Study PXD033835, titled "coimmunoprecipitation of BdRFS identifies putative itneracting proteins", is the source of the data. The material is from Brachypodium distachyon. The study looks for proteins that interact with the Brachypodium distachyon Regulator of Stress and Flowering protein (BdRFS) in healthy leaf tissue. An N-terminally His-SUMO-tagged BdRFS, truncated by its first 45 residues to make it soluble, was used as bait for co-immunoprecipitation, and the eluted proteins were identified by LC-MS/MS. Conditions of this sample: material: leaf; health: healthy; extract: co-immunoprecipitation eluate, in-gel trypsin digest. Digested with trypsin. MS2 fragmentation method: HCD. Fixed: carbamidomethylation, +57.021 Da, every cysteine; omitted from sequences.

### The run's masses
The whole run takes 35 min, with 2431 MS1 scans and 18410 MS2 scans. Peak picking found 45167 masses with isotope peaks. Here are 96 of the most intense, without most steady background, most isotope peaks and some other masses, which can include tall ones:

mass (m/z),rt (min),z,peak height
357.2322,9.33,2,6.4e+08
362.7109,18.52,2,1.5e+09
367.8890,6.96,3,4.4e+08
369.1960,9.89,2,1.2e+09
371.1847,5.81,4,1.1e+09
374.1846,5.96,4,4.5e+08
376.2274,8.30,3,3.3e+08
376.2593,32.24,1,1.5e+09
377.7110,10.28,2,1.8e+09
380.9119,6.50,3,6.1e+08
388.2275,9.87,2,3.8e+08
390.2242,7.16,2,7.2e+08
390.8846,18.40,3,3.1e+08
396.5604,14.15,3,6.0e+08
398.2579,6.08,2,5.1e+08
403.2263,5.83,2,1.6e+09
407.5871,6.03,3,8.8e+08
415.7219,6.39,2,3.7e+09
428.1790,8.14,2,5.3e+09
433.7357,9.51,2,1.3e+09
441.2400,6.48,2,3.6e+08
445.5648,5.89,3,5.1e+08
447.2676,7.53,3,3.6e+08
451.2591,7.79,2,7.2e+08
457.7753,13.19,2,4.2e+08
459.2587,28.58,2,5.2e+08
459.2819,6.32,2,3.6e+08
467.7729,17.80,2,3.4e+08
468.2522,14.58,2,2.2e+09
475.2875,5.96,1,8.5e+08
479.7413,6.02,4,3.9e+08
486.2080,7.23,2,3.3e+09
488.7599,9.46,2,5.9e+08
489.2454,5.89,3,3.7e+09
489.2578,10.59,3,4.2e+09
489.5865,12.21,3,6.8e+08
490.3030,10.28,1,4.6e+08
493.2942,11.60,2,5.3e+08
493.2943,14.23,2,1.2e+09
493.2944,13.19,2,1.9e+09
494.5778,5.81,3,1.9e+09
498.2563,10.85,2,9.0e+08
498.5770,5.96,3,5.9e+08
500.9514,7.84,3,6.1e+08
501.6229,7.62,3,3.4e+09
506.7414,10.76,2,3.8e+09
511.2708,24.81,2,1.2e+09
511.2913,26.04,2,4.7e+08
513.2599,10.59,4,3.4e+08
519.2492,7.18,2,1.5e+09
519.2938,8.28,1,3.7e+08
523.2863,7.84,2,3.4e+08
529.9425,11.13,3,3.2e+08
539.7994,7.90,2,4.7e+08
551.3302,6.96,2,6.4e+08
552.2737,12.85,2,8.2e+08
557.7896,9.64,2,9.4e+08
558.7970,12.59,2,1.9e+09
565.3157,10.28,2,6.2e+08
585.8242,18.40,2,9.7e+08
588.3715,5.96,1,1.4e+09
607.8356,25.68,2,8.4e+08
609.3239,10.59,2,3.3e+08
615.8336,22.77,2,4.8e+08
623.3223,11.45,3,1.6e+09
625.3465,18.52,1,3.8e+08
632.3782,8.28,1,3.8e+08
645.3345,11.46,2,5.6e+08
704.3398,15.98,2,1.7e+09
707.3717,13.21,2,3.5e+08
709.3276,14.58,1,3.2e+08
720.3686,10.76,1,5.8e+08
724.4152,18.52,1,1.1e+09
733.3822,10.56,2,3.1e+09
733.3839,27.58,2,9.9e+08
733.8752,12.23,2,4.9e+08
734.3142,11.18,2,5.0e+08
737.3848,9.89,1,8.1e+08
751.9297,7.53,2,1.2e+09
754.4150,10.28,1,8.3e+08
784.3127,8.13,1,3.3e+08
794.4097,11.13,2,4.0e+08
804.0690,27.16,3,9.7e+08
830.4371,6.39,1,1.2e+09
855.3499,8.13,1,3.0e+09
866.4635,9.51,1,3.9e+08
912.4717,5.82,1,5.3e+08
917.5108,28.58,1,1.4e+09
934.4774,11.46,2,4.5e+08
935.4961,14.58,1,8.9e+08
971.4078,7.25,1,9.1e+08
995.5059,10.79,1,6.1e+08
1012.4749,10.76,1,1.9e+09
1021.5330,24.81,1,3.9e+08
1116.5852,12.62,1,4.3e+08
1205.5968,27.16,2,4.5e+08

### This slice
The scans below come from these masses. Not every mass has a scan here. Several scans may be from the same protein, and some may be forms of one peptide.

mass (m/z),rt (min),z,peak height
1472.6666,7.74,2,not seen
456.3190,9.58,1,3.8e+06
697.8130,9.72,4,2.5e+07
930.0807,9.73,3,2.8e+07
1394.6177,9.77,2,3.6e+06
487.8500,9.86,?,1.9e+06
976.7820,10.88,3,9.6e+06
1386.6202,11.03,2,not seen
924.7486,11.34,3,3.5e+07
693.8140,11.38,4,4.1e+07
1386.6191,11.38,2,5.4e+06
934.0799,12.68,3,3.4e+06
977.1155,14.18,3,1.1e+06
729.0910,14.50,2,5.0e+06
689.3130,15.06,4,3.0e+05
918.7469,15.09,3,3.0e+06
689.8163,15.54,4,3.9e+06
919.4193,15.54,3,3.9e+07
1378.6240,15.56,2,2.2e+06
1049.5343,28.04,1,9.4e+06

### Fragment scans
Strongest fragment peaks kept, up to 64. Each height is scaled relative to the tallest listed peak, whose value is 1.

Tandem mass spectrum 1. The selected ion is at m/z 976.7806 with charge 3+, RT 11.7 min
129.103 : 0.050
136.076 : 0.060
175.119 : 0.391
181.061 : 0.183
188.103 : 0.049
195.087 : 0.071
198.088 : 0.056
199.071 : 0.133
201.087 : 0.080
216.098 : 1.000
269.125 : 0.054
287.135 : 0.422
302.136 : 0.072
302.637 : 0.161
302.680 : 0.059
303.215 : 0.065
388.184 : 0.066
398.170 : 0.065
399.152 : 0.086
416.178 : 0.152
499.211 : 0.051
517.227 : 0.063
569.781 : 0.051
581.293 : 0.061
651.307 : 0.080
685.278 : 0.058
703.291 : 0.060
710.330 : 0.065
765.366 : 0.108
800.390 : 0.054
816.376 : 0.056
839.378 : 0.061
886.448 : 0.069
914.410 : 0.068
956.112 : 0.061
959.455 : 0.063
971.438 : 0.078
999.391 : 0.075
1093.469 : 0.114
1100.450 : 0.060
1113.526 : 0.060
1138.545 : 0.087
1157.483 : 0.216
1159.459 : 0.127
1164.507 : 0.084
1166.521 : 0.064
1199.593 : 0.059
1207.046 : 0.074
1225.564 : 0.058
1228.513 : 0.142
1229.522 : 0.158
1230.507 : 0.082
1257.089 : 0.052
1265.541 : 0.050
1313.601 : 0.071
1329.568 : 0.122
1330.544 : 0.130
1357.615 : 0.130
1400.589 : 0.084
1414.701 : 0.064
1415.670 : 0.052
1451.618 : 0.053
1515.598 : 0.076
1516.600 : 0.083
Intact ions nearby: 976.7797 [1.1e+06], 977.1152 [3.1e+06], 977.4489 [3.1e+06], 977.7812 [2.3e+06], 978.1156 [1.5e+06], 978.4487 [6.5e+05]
Fragment matches: 136.076 = imm. Y | 175.119 = y1 | 188.103 = a2 | 195.087 = internal-GH | 198.088 = b2-H2O | 199.071 = b2-NH3 | 201.087 = internal-AE | 216.098 = b2 | 269.125 = b3-H2O | 287.135 = b3 | 302.136 = internal-AET | 303.215 = y2 | 388.184 = a4 | 398.170 = b4-H2O | 399.152 = b4-NH3 | 416.178 = b4 | 499.211 = b5-H2O | 517.227 = b5 | 569.781 = b11++ | 581.293 = y4 | 651.307 = b12++ | 685.278 = b7-H2O | 703.291 = b7 | 710.330 = y5 | 800.390 = b15++ | 816.376 = b8 | 839.378 = y6 | 886.448 = b17++ | 999.391 = y7 | 1100.450 = y8 | 1113.526 = y19++ | 1138.545 = b11 | 1157.483 = y9 | 1228.513 = y10 | 1229.522 = y10 M+1 | 1257.089 = y22++ | 1329.568 = y11 | 1400.589 = y12 | 1414.701 = b13
ID: SQAETGEIKGHYLNATAGTCEEM[+15.9949]MKR - toss-up, 60%; alternatively SQAETGEIKGHYLNATAGTCEEMM[+15.9949]KR - toss-up, 40%
From: Ribulose bisphosphate carboxylase large chain (rbcL, B3TN59)

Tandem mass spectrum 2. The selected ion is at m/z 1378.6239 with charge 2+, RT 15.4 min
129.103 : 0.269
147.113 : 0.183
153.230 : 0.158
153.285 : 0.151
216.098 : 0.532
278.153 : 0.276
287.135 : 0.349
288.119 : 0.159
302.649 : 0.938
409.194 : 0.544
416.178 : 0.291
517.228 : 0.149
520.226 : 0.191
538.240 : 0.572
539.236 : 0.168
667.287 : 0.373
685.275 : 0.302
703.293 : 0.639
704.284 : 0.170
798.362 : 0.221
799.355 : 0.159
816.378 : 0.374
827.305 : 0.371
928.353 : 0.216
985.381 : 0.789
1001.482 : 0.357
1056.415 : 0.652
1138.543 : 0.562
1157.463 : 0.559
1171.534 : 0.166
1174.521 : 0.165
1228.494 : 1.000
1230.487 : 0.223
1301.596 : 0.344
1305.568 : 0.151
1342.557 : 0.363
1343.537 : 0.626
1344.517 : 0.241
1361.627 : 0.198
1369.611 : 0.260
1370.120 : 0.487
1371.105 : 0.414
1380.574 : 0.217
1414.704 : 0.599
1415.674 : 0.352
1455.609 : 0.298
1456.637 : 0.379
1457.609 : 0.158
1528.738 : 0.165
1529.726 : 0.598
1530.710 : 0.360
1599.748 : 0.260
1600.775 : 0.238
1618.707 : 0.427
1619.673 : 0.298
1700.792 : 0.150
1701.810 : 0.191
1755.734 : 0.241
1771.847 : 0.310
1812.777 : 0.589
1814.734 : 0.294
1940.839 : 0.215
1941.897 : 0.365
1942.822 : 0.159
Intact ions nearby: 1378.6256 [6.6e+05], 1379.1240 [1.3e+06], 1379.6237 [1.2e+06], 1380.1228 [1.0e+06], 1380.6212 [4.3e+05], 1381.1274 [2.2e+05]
Fragment matches: 129.103 = y1-H2O | 147.113 = y1 | 216.098 = b2 | 278.153 = y2 | 287.135 = b3 | 288.119 = internal-ETG | 409.194 = y3 | 416.178 = b4 | 517.228 = b5 | 520.226 = y4-H2O | 538.240 = y4 | 667.287 = y5 | 685.275 = b7-H2O | 703.293 = b7 | 798.362 = b8-H2O | 799.355 = b8-NH3 | 816.378 = b8 | 827.305 = y6 | 928.353 = y7 | 985.381 = y8 | 1001.482 = b10 | 1056.415 = y9 | 1138.543 = b11 | 1157.463 = y10 | 1174.521 = b22++ | 1228.494 = y11 | 1301.596 = b12 | 1305.568 = b24++ | 1342.557 = y12 | 1369.611 = precursor-H2O++ | 1370.120 = precursor-NH3++ | 1414.704 = b13 | 1455.609 = y13 | 1528.738 = b14 | 1599.748 = b15 | 1618.707 = y14 | 1700.792 = b16 | 1755.734 = y15 | 1771.847 = b17 | 1812.777 = y16 | 1940.839 = y17
ID: SQAETGEIKGHYLNATAGTCEEMMK - near certain, 99%
From: Ribulose bisphosphate carboxylase large chain (rbcL, B3TN59)

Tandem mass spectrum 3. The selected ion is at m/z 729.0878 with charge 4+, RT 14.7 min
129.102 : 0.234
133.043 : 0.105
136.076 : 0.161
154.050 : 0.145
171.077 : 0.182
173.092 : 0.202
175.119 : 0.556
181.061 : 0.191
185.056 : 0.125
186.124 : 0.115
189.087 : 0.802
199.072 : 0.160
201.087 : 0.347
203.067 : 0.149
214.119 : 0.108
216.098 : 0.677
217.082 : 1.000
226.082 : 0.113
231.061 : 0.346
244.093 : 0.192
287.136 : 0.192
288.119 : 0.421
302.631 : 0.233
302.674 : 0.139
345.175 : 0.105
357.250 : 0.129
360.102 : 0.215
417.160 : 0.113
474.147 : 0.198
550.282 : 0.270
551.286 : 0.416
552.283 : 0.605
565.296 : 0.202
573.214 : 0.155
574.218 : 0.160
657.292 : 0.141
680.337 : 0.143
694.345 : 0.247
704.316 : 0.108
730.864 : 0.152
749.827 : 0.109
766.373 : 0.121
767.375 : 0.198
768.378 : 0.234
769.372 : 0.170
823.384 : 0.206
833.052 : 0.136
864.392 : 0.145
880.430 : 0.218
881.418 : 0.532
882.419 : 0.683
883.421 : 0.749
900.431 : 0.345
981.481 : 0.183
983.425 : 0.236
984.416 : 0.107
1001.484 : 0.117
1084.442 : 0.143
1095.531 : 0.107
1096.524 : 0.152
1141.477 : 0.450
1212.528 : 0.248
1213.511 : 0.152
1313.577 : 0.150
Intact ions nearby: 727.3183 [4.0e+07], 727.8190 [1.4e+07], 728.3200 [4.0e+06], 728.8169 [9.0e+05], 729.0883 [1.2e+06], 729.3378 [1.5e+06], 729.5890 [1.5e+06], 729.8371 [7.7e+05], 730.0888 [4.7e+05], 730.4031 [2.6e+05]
Fragment matches: 133.043 = imm. C(cam) | 136.076 = imm. Y | 175.119 = y1 | 189.087 = a2 | 199.072 = b2-H2O | 217.082 = b2 | 287.136 = internal-NAT | 288.119 = b3 | 417.160 = b4 | 565.296 = y4 | 657.292 = y11++ | 694.345 = y5 | 749.827 = y13++ | 823.384 = y6 | 833.052 = y22+++ | 983.425 = y7 | 1084.442 = y8 | 1096.524 = y19-H2O++ | 1141.477 = y9 | 1212.528 = y10 | 1313.577 = y11
ID: SQ[+0.9840]AETGEIKGHYLNATAGTCEEMMKR - likely, 65%; alternatively SQAETGEIKGHYLNATAGTCEEMMKR picked at isotope +1 - long shot, 15%; alternatively none of these - long shot, 20%
From: Ribulose bisphosphate carboxylase large chain (rbcL, B3TN59), if the peptide is right

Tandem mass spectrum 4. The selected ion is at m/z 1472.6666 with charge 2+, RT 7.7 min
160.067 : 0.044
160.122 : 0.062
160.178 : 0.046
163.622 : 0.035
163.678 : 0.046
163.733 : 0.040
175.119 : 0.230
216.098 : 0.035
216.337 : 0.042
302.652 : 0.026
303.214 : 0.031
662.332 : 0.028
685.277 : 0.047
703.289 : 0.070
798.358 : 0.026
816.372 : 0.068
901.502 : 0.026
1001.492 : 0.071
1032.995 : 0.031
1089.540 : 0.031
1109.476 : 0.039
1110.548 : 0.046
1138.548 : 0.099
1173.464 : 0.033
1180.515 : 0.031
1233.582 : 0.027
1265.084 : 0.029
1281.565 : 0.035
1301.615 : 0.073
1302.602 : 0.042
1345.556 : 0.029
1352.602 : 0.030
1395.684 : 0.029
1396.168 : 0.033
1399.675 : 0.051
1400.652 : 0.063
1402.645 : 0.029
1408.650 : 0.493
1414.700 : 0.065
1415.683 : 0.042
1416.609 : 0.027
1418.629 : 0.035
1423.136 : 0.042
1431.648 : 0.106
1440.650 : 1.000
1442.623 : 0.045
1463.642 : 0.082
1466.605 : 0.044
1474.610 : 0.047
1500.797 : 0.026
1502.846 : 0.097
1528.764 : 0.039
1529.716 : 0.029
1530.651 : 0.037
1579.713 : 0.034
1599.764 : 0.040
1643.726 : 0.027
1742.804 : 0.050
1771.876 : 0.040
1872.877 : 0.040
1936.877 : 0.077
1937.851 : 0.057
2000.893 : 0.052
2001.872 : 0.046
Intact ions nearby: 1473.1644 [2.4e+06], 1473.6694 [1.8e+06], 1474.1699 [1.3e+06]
Compared with scan 2, the neutral mass is about 188.09 Da heavier. Recurring here: scan 2's b8, b10, b11, b12, b13, b14, b15 and b17. Moved by the same mass: scan 2's y8 to 1173.464 (y9 here), y10 to 1345.556 (y11 here), y11 to 1416.609 (y12 here), y12 to 1530.651 (y13 here), y13 to 1643.726 (y14 here).
Fragment matches: 175.119 = y1 | 216.098 = b2 | 303.214 = y2 | 662.332 = y5-CH4SO | 685.277 = b7-H2O | 703.289 = b7 | 798.358 = b8-H2O | 816.372 = b8 | 1001.492 = b10 | 1109.476 = y9-CH4SO | 1110.548 = a11 | 1138.548 = b11 | 1173.464 = y9 | 1180.515 = y10-CH4SO | 1265.084 = y22++ | 1281.565 = y11-CH4SO | 1301.615 = b12 | 1345.556 = y11 | 1352.602 = y12-CH4SO | 1414.700 = b13 | 1416.609 = y12 | 1463.642 = precursor-H2O++ | 1528.764 = b14 | 1530.651 = y13 | 1599.764 = b15 | 1643.726 = y14 | 1771.876 = b17 | 1936.877 = y17-CH4SO | 2000.893 = y17
ID: SQAETGEIKGHYLNATAGTCEEM[+15.9949]M[+15.9949]KR - near certain, 99%
From: Ribulose bisphosphate carboxylase large chain (rbcL, B3TN59)

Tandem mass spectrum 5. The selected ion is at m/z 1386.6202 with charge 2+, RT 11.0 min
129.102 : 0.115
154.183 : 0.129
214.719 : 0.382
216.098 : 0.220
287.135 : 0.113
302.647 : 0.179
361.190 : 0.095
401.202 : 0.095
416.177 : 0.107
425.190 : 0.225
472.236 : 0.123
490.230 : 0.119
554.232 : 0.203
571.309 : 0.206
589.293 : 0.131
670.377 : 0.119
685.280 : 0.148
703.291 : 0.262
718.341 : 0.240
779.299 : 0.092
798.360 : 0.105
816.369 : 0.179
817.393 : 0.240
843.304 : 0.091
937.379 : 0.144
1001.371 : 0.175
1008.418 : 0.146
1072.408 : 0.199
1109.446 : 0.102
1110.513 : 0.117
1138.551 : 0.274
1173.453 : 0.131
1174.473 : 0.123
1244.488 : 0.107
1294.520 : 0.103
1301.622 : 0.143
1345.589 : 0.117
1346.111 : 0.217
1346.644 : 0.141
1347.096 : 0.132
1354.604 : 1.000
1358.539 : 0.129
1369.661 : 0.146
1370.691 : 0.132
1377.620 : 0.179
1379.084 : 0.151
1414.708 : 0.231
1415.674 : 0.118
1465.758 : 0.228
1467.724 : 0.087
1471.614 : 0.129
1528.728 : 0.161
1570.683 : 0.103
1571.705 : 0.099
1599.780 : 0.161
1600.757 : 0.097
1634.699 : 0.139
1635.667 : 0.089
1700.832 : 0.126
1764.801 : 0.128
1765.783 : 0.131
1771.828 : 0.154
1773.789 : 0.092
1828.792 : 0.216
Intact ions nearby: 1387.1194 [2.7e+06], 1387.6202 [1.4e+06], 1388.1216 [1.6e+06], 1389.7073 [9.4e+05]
Relative to scan 2, this peptide measures about 15.99 Da heavier. The peaks in common include scan 2's b7, b8, b11, b12, b13, b14, b15 and b17. Shifted by that mass: that scan's y3 to 425.190, y4 to 554.232, y6 to 843.304, y8 to 1001.371, y9 to 1072.408.
Fragment matches: 129.102 = y1-H2O | 216.098 = b2 | 287.135 = b3 | 361.190 = y3-CH4SO | 401.202 = internal-TGEI | 416.177 = b4 | 425.190 = y3 | 490.230 = y4-CH4SO | 554.232 = y4 | 685.280 = b7-H2O | 703.291 = b7 | 798.360 = b8-H2O | 816.369 = b8 | 843.304 = y6 | 937.379 = y8-CH4SO | 1001.371 = y8 | 1008.418 = y9-CH4SO | 1072.408 = y9 | 1138.551 = b11 | 1173.453 = y10 | 1244.488 = y11 | 1301.622 = b12 | 1358.539 = y12 | 1377.620 = precursor-H2O++ | 1414.708 = b13 | 1471.614 = y13 | 1528.728 = b14 | 1570.683 = y14-CH4SO | 1599.780 = b15 | 1634.699 = y14 | 1700.832 = b16 | 1771.828 = b17 | 1828.792 = y16
ID: SQAETGEIKGHYLNATAGTCEEMM[+15.9949]K - toss-up, 60%; alternatively SQAETGEIKGHYLNATAGTCEEM[+15.9949]MK - long shot, 35%
From: Ribulose bisphosphate carboxylase large chain (rbcL, B3TN59)

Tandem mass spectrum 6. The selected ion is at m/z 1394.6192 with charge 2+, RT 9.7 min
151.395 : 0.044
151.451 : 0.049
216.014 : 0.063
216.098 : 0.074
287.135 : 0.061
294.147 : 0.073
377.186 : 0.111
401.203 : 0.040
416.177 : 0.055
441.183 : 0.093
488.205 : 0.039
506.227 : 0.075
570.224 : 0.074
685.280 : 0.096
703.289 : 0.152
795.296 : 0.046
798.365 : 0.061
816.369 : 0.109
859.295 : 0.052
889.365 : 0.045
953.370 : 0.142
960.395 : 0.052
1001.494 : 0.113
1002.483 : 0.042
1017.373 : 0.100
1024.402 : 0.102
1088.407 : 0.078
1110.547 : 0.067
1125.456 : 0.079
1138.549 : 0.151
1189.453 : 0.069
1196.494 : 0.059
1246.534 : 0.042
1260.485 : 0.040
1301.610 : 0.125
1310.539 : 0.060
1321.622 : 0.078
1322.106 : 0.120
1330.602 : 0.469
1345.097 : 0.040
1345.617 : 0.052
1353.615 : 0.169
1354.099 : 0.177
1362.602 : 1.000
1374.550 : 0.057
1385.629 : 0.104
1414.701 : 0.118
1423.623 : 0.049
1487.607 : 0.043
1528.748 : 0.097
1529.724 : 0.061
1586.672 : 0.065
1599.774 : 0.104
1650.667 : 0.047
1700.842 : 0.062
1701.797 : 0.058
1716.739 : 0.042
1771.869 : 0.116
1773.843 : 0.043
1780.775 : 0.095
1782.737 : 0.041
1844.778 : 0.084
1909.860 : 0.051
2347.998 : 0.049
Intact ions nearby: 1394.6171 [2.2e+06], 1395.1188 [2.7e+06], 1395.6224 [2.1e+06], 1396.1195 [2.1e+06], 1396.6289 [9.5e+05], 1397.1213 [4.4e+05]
Compared with scan 2, the neutral mass is about 31.99 Da heavier. The peaks in common include scan 2's b8, b10, b11, b12, b13, b14, b15 and b17. Shifted by that mass: that scan's y3 to 441.183, y4 to 570.224, y6 to 859.295, y8 to 1017.373, y9 to 1088.407.
Fragment matches: 216.098 = b2 | 287.135 = b3 | 294.147 = y2 | 377.186 = y3-CH4SO | 401.203 = internal-TGEI | 416.177 = b4 | 441.183 = y3 | 506.227 = y4-CH4SO | 570.224 = y4 | 685.280 = b7-H2O | 703.289 = b7 | 795.296 = y6-CH4SO | 798.365 = b8-H2O | 816.369 = b8 | 859.295 = y6 | 953.370 = y8-CH4SO | 1001.494 = b10 | 1017.373 = y8 | 1024.402 = y9-CH4SO | 1088.407 = y9 | 1110.547 = a11 | 1125.456 = y10-CH4SO | 1138.549 = b11 | 1189.453 = y10 | 1196.494 = y11-CH4SO | 1260.485 = y11 | 1301.610 = b12 | 1310.539 = y12-CH4SO | 1374.550 = y12 | 1385.629 = precursor-H2O++ | 1414.701 = b13 | 1423.623 = y13-CH4SO | 1487.607 = y13 | 1528.748 = b14 | 1586.672 = y14-CH4SO | 1599.774 = b15 | 1650.667 = y14 | 1700.842 = b16 | 1771.869 = b17 | 1844.778 = y16
ID: SQAETGEIKGHYLNATAGTCEEM[+15.9949]M[+15.9949]K - near certain, 99%
From: Ribulose bisphosphate carboxylase large chain (rbcL, B3TN59)

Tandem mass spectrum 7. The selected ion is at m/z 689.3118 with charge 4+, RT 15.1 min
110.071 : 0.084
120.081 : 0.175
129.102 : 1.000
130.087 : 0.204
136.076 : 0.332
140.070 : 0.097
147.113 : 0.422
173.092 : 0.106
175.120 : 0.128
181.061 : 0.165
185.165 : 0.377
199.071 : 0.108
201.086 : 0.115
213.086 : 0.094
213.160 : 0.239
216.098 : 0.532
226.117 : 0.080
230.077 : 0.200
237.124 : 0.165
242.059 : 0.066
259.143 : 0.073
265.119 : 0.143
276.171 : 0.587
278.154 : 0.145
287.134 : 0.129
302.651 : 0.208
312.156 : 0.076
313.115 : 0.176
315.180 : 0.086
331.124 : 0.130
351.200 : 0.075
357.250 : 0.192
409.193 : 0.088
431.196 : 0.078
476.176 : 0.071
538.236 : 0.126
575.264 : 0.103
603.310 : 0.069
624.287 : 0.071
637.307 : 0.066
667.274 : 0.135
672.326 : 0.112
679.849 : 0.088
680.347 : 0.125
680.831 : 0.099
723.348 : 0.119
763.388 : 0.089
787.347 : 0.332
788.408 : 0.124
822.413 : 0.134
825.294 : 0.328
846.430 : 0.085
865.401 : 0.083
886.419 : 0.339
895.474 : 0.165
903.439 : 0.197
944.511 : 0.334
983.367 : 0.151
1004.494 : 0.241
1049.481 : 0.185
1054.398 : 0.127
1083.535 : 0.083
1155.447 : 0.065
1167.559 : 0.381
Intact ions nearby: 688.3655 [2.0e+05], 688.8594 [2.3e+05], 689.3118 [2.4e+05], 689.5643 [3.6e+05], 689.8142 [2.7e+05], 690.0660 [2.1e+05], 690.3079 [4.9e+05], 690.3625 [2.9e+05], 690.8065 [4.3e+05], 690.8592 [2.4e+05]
Fragment matches: 110.071 = imm. H | 129.102 = y1-H2O | 130.087 = y1-NH3 | 136.076 = imm. Y | 147.113 = y1 | 199.071 = b2-NH3 | 216.098 = b2 | 259.143 = a3 | 278.154 = y2 | 287.134 = b3 | 825.294 = y6 | 983.367 = y8 | 1054.398 = y9 | 1155.447 = y10
ID: SQAETGEIKGHYLNATAGTCE[-18.0106]EM[+15.9949]MK - long shot, 20%; alternatively SQAETGEIKGHYLNATAGTCEE[-18.0106]M[+15.9949]MK - long shot, 20%; alternatively none of these - toss-up, 60%
From: Ribulose bisphosphate carboxylase large chain (rbcL, B3TN59), if the peptide is right

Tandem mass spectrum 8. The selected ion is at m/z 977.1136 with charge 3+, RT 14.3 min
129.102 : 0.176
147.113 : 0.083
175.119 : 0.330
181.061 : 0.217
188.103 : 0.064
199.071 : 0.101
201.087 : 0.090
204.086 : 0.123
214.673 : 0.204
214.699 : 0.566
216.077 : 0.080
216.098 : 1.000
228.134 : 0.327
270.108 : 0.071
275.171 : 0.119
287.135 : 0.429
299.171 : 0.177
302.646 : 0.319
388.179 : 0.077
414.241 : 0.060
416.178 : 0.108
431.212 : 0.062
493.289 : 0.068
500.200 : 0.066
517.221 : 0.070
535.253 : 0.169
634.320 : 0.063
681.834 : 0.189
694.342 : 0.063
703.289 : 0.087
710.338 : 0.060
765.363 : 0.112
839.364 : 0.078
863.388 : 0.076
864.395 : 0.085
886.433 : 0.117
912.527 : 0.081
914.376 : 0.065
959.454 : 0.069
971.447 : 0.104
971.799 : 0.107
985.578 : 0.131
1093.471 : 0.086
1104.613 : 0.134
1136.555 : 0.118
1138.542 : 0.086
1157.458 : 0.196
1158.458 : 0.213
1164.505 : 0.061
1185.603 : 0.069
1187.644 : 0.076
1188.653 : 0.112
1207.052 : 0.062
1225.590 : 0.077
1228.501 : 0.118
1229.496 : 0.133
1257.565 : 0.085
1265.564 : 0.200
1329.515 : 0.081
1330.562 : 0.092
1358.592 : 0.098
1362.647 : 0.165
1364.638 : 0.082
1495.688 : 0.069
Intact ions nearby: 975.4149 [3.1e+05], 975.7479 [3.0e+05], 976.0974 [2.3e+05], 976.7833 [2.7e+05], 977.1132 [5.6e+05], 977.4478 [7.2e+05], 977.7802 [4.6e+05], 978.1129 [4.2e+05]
Fragment matches: 175.119 = y1 | 188.103 = a2 | 199.071 = b2-NH3 | 216.098 = b2 | 270.108 = b3-NH3 | 287.135 = b3 | 388.179 = a4 | 416.178 = b4 | 500.200 = y7++ | 517.221 = b5 | 703.289 = b7 | 710.338 = y5 | 765.363 = b14++ | 839.364 = y6 | 971.447 = precursor-NH3+++ | 1093.471 = y9-CH4SO | 1138.542 = b11 | 1157.458 = y9 | 1158.458 = y9 M+1 | 1164.505 = y10-CH4SO | 1207.052 = y21++ | 1228.501 = y10 | 1229.496 = y10 M+1 | 1257.565 = y22++ | 1265.564 = y11-CH4SO
ID: SQAETGEIKGHYLN[+0.9840]ATAGTCEEM[+15.9949]MKR - long shot, 35%; alternatively SQAETGEIKGHYLN[+0.9840]ATAGTCEEMM[+15.9949]KR - long shot, 35%; alternatively none of these - long shot, 30%
From: Ribulose bisphosphate carboxylase large chain (rbcL, B3TN59), if the peptide is right

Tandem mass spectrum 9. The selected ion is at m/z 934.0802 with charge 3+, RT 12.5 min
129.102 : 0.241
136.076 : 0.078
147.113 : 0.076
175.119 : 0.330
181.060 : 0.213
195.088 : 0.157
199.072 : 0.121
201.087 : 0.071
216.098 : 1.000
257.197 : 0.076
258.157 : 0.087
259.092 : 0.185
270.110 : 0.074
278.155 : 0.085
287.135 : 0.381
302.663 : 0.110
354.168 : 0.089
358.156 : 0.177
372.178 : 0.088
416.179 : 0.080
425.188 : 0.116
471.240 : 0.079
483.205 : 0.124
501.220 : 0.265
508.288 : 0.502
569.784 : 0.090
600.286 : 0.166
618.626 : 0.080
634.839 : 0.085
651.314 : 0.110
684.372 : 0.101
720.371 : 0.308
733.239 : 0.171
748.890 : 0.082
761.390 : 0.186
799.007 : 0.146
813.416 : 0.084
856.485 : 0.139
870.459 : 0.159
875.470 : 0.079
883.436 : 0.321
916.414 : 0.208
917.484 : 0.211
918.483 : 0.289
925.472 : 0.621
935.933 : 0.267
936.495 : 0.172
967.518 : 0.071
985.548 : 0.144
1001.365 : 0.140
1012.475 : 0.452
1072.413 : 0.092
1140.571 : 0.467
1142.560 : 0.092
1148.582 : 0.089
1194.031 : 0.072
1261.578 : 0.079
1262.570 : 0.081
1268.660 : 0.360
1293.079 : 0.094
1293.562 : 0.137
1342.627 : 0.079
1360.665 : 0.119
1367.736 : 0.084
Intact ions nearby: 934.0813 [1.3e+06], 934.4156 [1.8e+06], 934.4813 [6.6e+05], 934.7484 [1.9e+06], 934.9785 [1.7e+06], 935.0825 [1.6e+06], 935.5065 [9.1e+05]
Fragment matches: 129.102 = y1-H2O | 136.076 = imm. Y | 147.113 = y1 | 199.072 = b2-NH3 | 216.098 = b2 | 270.110 = b3-NH3 | 278.155 = y2 | 287.135 = b3 | 416.179 = b4 | 425.188 = y3 | 471.240 = internal-GHYL | 569.784 = b11++ | 651.314 = b12++ | 1001.365 = y8 | 1072.413 = y9 | 1293.079 = y23++
ID: SQAETGEIKGHYLNAT[+27.9949]AGTCEEM[+15.9949]MK - long shot, 35%; alternatively none of these - likely, 65%
From: Ribulose bisphosphate carboxylase large chain (rbcL, B3TN59), if the peptide is right

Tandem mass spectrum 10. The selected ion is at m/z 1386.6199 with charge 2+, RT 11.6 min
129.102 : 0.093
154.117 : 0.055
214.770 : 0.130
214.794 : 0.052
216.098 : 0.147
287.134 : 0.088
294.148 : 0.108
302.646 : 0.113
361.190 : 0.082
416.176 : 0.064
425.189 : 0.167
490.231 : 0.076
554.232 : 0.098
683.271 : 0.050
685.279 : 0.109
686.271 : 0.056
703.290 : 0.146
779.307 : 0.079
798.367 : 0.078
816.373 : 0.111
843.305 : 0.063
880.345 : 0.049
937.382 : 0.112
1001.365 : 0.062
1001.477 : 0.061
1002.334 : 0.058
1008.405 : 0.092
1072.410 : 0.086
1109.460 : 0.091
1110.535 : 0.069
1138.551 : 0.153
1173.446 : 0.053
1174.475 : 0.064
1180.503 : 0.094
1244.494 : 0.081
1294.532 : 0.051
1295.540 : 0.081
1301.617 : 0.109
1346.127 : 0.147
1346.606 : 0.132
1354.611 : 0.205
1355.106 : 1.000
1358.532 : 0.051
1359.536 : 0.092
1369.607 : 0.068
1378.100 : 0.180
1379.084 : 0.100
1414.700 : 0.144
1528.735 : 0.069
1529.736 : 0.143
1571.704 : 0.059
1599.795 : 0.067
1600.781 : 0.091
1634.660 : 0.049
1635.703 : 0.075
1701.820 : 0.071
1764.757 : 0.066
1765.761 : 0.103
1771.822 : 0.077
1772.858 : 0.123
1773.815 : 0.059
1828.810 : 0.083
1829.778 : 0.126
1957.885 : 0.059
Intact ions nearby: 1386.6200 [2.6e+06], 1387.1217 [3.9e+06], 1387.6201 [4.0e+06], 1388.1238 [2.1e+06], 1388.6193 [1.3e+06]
Against scan 6, this peptide measures about 16.00 Da lighter. Recurring here: that scan's b8, b10, b11, b12, b13, b14, b15 and y2. Moved by the same mass: that scan's y3 to 425.189, y4 to 554.232, y6 to 843.305, y8 to 1001.365, y9 to 1072.410.
Fragment matches: 129.102 = y1-H2O | 216.098 = b2 | 287.134 = b3 | 294.148 = y2 | 361.190 = y3-CH4SO | 416.176 = b4 | 425.189 = y3 | 490.231 = y4-CH4SO | 554.232 = y4 | 683.271 = y5 | 685.279 = b7-H2O | 686.271 = b7-NH3 | 703.290 = b7 | 779.307 = y6-CH4SO | 798.367 = b8-H2O | 816.373 = b8 | 843.305 = y6 | 1001.365 = y8 | 1001.477 = b10 | 1008.405 = y9-CH4SO | 1072.410 = y9 | 1109.460 = y10-CH4SO | 1138.551 = b11 | 1173.446 = y10 | 1180.503 = y11-CH4SO | 1244.494 = y11 | 1294.532 = y12-CH4SO | 1295.540 = y12-CH4SO M+1 | 1301.617 = b12 | 1354.611 = precursor-CH4SO++ | 1358.532 = y12 | 1378.100 = precursor-NH3++ | 1414.700 = b13 | 1528.735 = b14 | 1599.795 = b15 | 1764.757 = y16-CH4SO | 1765.761 = y16-CH4SO M+1
ID: SQAETGEIKGHYLNATAGTCEEMM[+15.9949]K - very likely, 95%
From: Ribulose bisphosphate carboxylase large chain (rbcL, B3TN59)

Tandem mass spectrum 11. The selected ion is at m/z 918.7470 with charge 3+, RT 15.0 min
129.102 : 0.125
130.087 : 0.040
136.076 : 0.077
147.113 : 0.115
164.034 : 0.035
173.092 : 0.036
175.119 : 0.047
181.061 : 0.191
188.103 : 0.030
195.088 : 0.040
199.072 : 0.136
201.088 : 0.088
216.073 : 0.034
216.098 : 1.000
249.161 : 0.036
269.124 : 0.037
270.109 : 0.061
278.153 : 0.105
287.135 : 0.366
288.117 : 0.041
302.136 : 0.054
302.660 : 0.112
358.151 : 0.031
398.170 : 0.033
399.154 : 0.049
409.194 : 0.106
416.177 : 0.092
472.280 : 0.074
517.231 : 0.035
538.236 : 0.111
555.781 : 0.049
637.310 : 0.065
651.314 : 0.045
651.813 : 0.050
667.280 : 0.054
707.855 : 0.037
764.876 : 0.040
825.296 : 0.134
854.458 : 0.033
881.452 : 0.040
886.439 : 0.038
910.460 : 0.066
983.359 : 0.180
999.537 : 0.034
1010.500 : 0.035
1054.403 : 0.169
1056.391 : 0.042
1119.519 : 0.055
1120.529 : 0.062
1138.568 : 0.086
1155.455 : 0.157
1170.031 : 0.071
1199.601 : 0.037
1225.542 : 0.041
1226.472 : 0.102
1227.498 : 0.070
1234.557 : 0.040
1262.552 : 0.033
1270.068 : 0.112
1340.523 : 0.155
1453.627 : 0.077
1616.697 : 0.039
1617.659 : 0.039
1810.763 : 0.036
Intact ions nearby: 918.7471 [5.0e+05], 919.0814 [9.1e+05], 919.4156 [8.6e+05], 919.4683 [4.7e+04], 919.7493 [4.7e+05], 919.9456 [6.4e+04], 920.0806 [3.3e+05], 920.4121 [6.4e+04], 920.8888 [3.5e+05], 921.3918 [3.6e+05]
Fragment matches: 129.102 = y1-H2O | 130.087 = y1-NH3 | 136.076 = imm. Y | 147.113 = y1 | 173.092 = internal-AT | 188.103 = a2 | 195.088 = internal-GH | 199.072 = b2-NH3 | 201.088 = internal-AE | 216.098 = b2 | 269.124 = b3-H2O | 270.109 = b3-NH3 | 278.153 = y2 | 287.135 = b3 | 302.136 = internal-AET | 358.151 = internal-GHY | 398.170 = b4-H2O | 399.154 = b4-NH3 | 416.177 = b4 | 517.231 = b5 | 651.314 = b12++ | 651.813 = b12++ M+1 | 707.855 = b13++ | 764.876 = b14++ | 825.296 = y6 | 886.439 = b17++ | 983.359 = y8 | 1054.403 = y9 | 1119.519 = y20++ | 1120.529 = b11-H2O | 1138.568 = b11 | 1155.455 = y10 | 1170.031 = y21++ | 1225.542 = y22-H2O++ | 1226.472 = y11 | 1234.557 = y22++ | 1270.068 = y23++ | 1340.523 = y12 | 1453.627 = y13 | 1616.697 = y14 | 1810.763 = y16
ID: SQAETGEIKGHYLNATAGTCE[-18.0106]EM[+15.9949]MK - toss-up, 40%; alternatively SQAETGEIKGHYLNATAGTCEE[-18.0106]M[+15.9949]MK - toss-up, 40%; alternatively none of these - long shot, 20%
From: Ribulose bisphosphate carboxylase large chain (rbcL, B3TN59)

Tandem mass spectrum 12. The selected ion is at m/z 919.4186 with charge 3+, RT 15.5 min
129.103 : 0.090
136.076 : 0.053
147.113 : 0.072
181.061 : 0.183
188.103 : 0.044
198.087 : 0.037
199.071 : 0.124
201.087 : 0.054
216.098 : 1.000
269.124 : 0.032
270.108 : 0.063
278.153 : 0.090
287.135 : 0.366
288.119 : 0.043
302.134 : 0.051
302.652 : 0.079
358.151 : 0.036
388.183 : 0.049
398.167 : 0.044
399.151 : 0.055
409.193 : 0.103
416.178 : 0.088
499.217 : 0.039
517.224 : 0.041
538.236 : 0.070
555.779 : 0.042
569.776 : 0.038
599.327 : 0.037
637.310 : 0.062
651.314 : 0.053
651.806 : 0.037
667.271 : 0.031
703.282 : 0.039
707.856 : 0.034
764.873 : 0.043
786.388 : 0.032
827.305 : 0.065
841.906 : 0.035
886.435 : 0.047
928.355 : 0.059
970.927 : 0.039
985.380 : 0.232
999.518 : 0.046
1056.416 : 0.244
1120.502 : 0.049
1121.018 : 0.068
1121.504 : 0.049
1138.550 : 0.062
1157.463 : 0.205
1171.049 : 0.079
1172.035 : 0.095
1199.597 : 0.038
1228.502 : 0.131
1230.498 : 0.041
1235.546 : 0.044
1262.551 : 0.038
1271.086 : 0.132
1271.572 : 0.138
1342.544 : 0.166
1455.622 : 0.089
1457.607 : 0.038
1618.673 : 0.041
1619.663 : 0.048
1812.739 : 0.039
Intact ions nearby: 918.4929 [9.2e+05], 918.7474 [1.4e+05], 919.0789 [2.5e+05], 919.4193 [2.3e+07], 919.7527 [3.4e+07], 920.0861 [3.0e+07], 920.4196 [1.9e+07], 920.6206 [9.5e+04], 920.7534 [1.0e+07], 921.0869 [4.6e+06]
The same neutral mass as scan 2, at another charge and at about the same time. Shared peaks include scan 2's y7, y8, y9, y10, y11, y12, y13 and y14.
Fragment matches: 129.103 = y1-H2O | 136.076 = imm. Y | 147.113 = y1 | 188.103 = a2 | 198.087 = b2-H2O | 199.071 = b2-NH3 | 201.087 = internal-AE | 216.098 = b2 | 269.124 = b3-H2O | 270.108 = b3-NH3 | 278.153 = y2 | 287.135 = b3 | 288.119 = internal-ETG | 302.134 = internal-AET | 358.151 = internal-GHY | 388.183 = a4 | 398.167 = b4-H2O | 399.151 = b4-NH3 | 409.193 = y3 | 416.178 = b4 | 499.217 = b5-H2O | 517.224 = b5 | 538.236 = y4 | 569.776 = b11++ | 651.314 = b12++ | 667.271 = y5 | 703.282 = b7 | 707.856 = b13++ | 764.873 = b14++ | 827.305 = y6 | 841.906 = b16-H2O++ | 886.435 = b17++ | 928.355 = y7 | 970.927 = y17++ | 985.380 = y8 | 1056.416 = y9 | 1120.502 = y20++ | 1138.550 = b11 | 1157.463 = y10 | 1228.502 = y11 | 1235.546 = y22++ | 1262.551 = y23-NH3++ | 1271.086 = y23++ | 1342.544 = y12 | 1455.622 = y13 | 1618.673 = y14 | 1619.663 = y14 M+1
ID: SQAETGEIKGHYLNATAGTCEEMMK - near certain, 99%
From: Ribulose bisphosphate carboxylase large chain (rbcL, B3TN59)

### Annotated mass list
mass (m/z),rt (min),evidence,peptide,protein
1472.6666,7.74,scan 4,SQAETGEIKGHYLNATAGTCEEM[+15.9949]M[+15.9949]KR,rbcL
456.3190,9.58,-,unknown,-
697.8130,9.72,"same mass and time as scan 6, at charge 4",SQAETGEIKGHYLNATAGTCEEM[+15.9949]M[+15.9949]K,rbcL
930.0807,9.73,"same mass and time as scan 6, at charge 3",SQAETGEIKGHYLNATAGTCEEM[+15.9949]M[+15.9949]K,rbcL
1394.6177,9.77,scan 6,SQAETGEIKGHYLNATAGTCEEM[+15.9949]M[+15.9949]K,rbcL
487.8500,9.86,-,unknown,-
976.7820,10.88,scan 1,SQAETGEIKGHYLNATAGTCEEM[+15.9949]MKR (site uncertain),rbcL
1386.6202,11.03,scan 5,SQAETGEIKGHYLNATAGTCEEMM[+15.9949]K (site uncertain),rbcL
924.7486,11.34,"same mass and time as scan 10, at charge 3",SQAETGEIKGHYLNATAGTCEEMM[+15.9949]K,rbcL
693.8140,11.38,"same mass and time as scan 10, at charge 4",SQAETGEIKGHYLNATAGTCEEMM[+15.9949]K,rbcL
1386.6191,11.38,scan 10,SQAETGEIKGHYLNATAGTCEEMM[+15.9949]K,rbcL
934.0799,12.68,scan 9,SQAETGEIKGHYLNAT[+27.9949]AGTCEEM[+15.9949]MK (only a guess),"rbcL, if the peptide is right"
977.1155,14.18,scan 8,SQAETGEIKGHYLN[+0.9840]ATAGTCEEM[+15.9949]MKR (only a guess),"rbcL, if the peptide is right"
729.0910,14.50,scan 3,SQ[+0.9840]AETGEIKGHYLNATAGTCEEMMKR (uncertain),"rbcL, if the peptide is right"
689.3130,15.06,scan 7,SQAETGEIKGHYLNATAGTCE[-18.0106]EM[+15.9949]MK (only a guess),"rbcL, if the peptide is right"
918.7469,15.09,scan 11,SQAETGEIKGHYLNATAGTCE[-18.0106]EM[+15.9949]MK (site uncertain),rbcL
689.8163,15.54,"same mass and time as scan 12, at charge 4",SQAETGEIKGHYLNATAGTCEEMMK,rbcL
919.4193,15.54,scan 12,SQAETGEIKGHYLNATAGTCEEMMK,rbcL
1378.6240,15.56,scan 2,SQAETGEIKGHYLNATAGTCEEMMK,rbcL
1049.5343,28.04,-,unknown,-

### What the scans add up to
- Scans 1, 2, 4, 5, 6, 10, 11 and 12: 2 peptides of Ribulose bisphosphate carboxylase large chain (rbcL, B3TN59). These scans cover residues 228-253 of its 476 residues. Scans 3, 7, 8 and 9 may belong here too.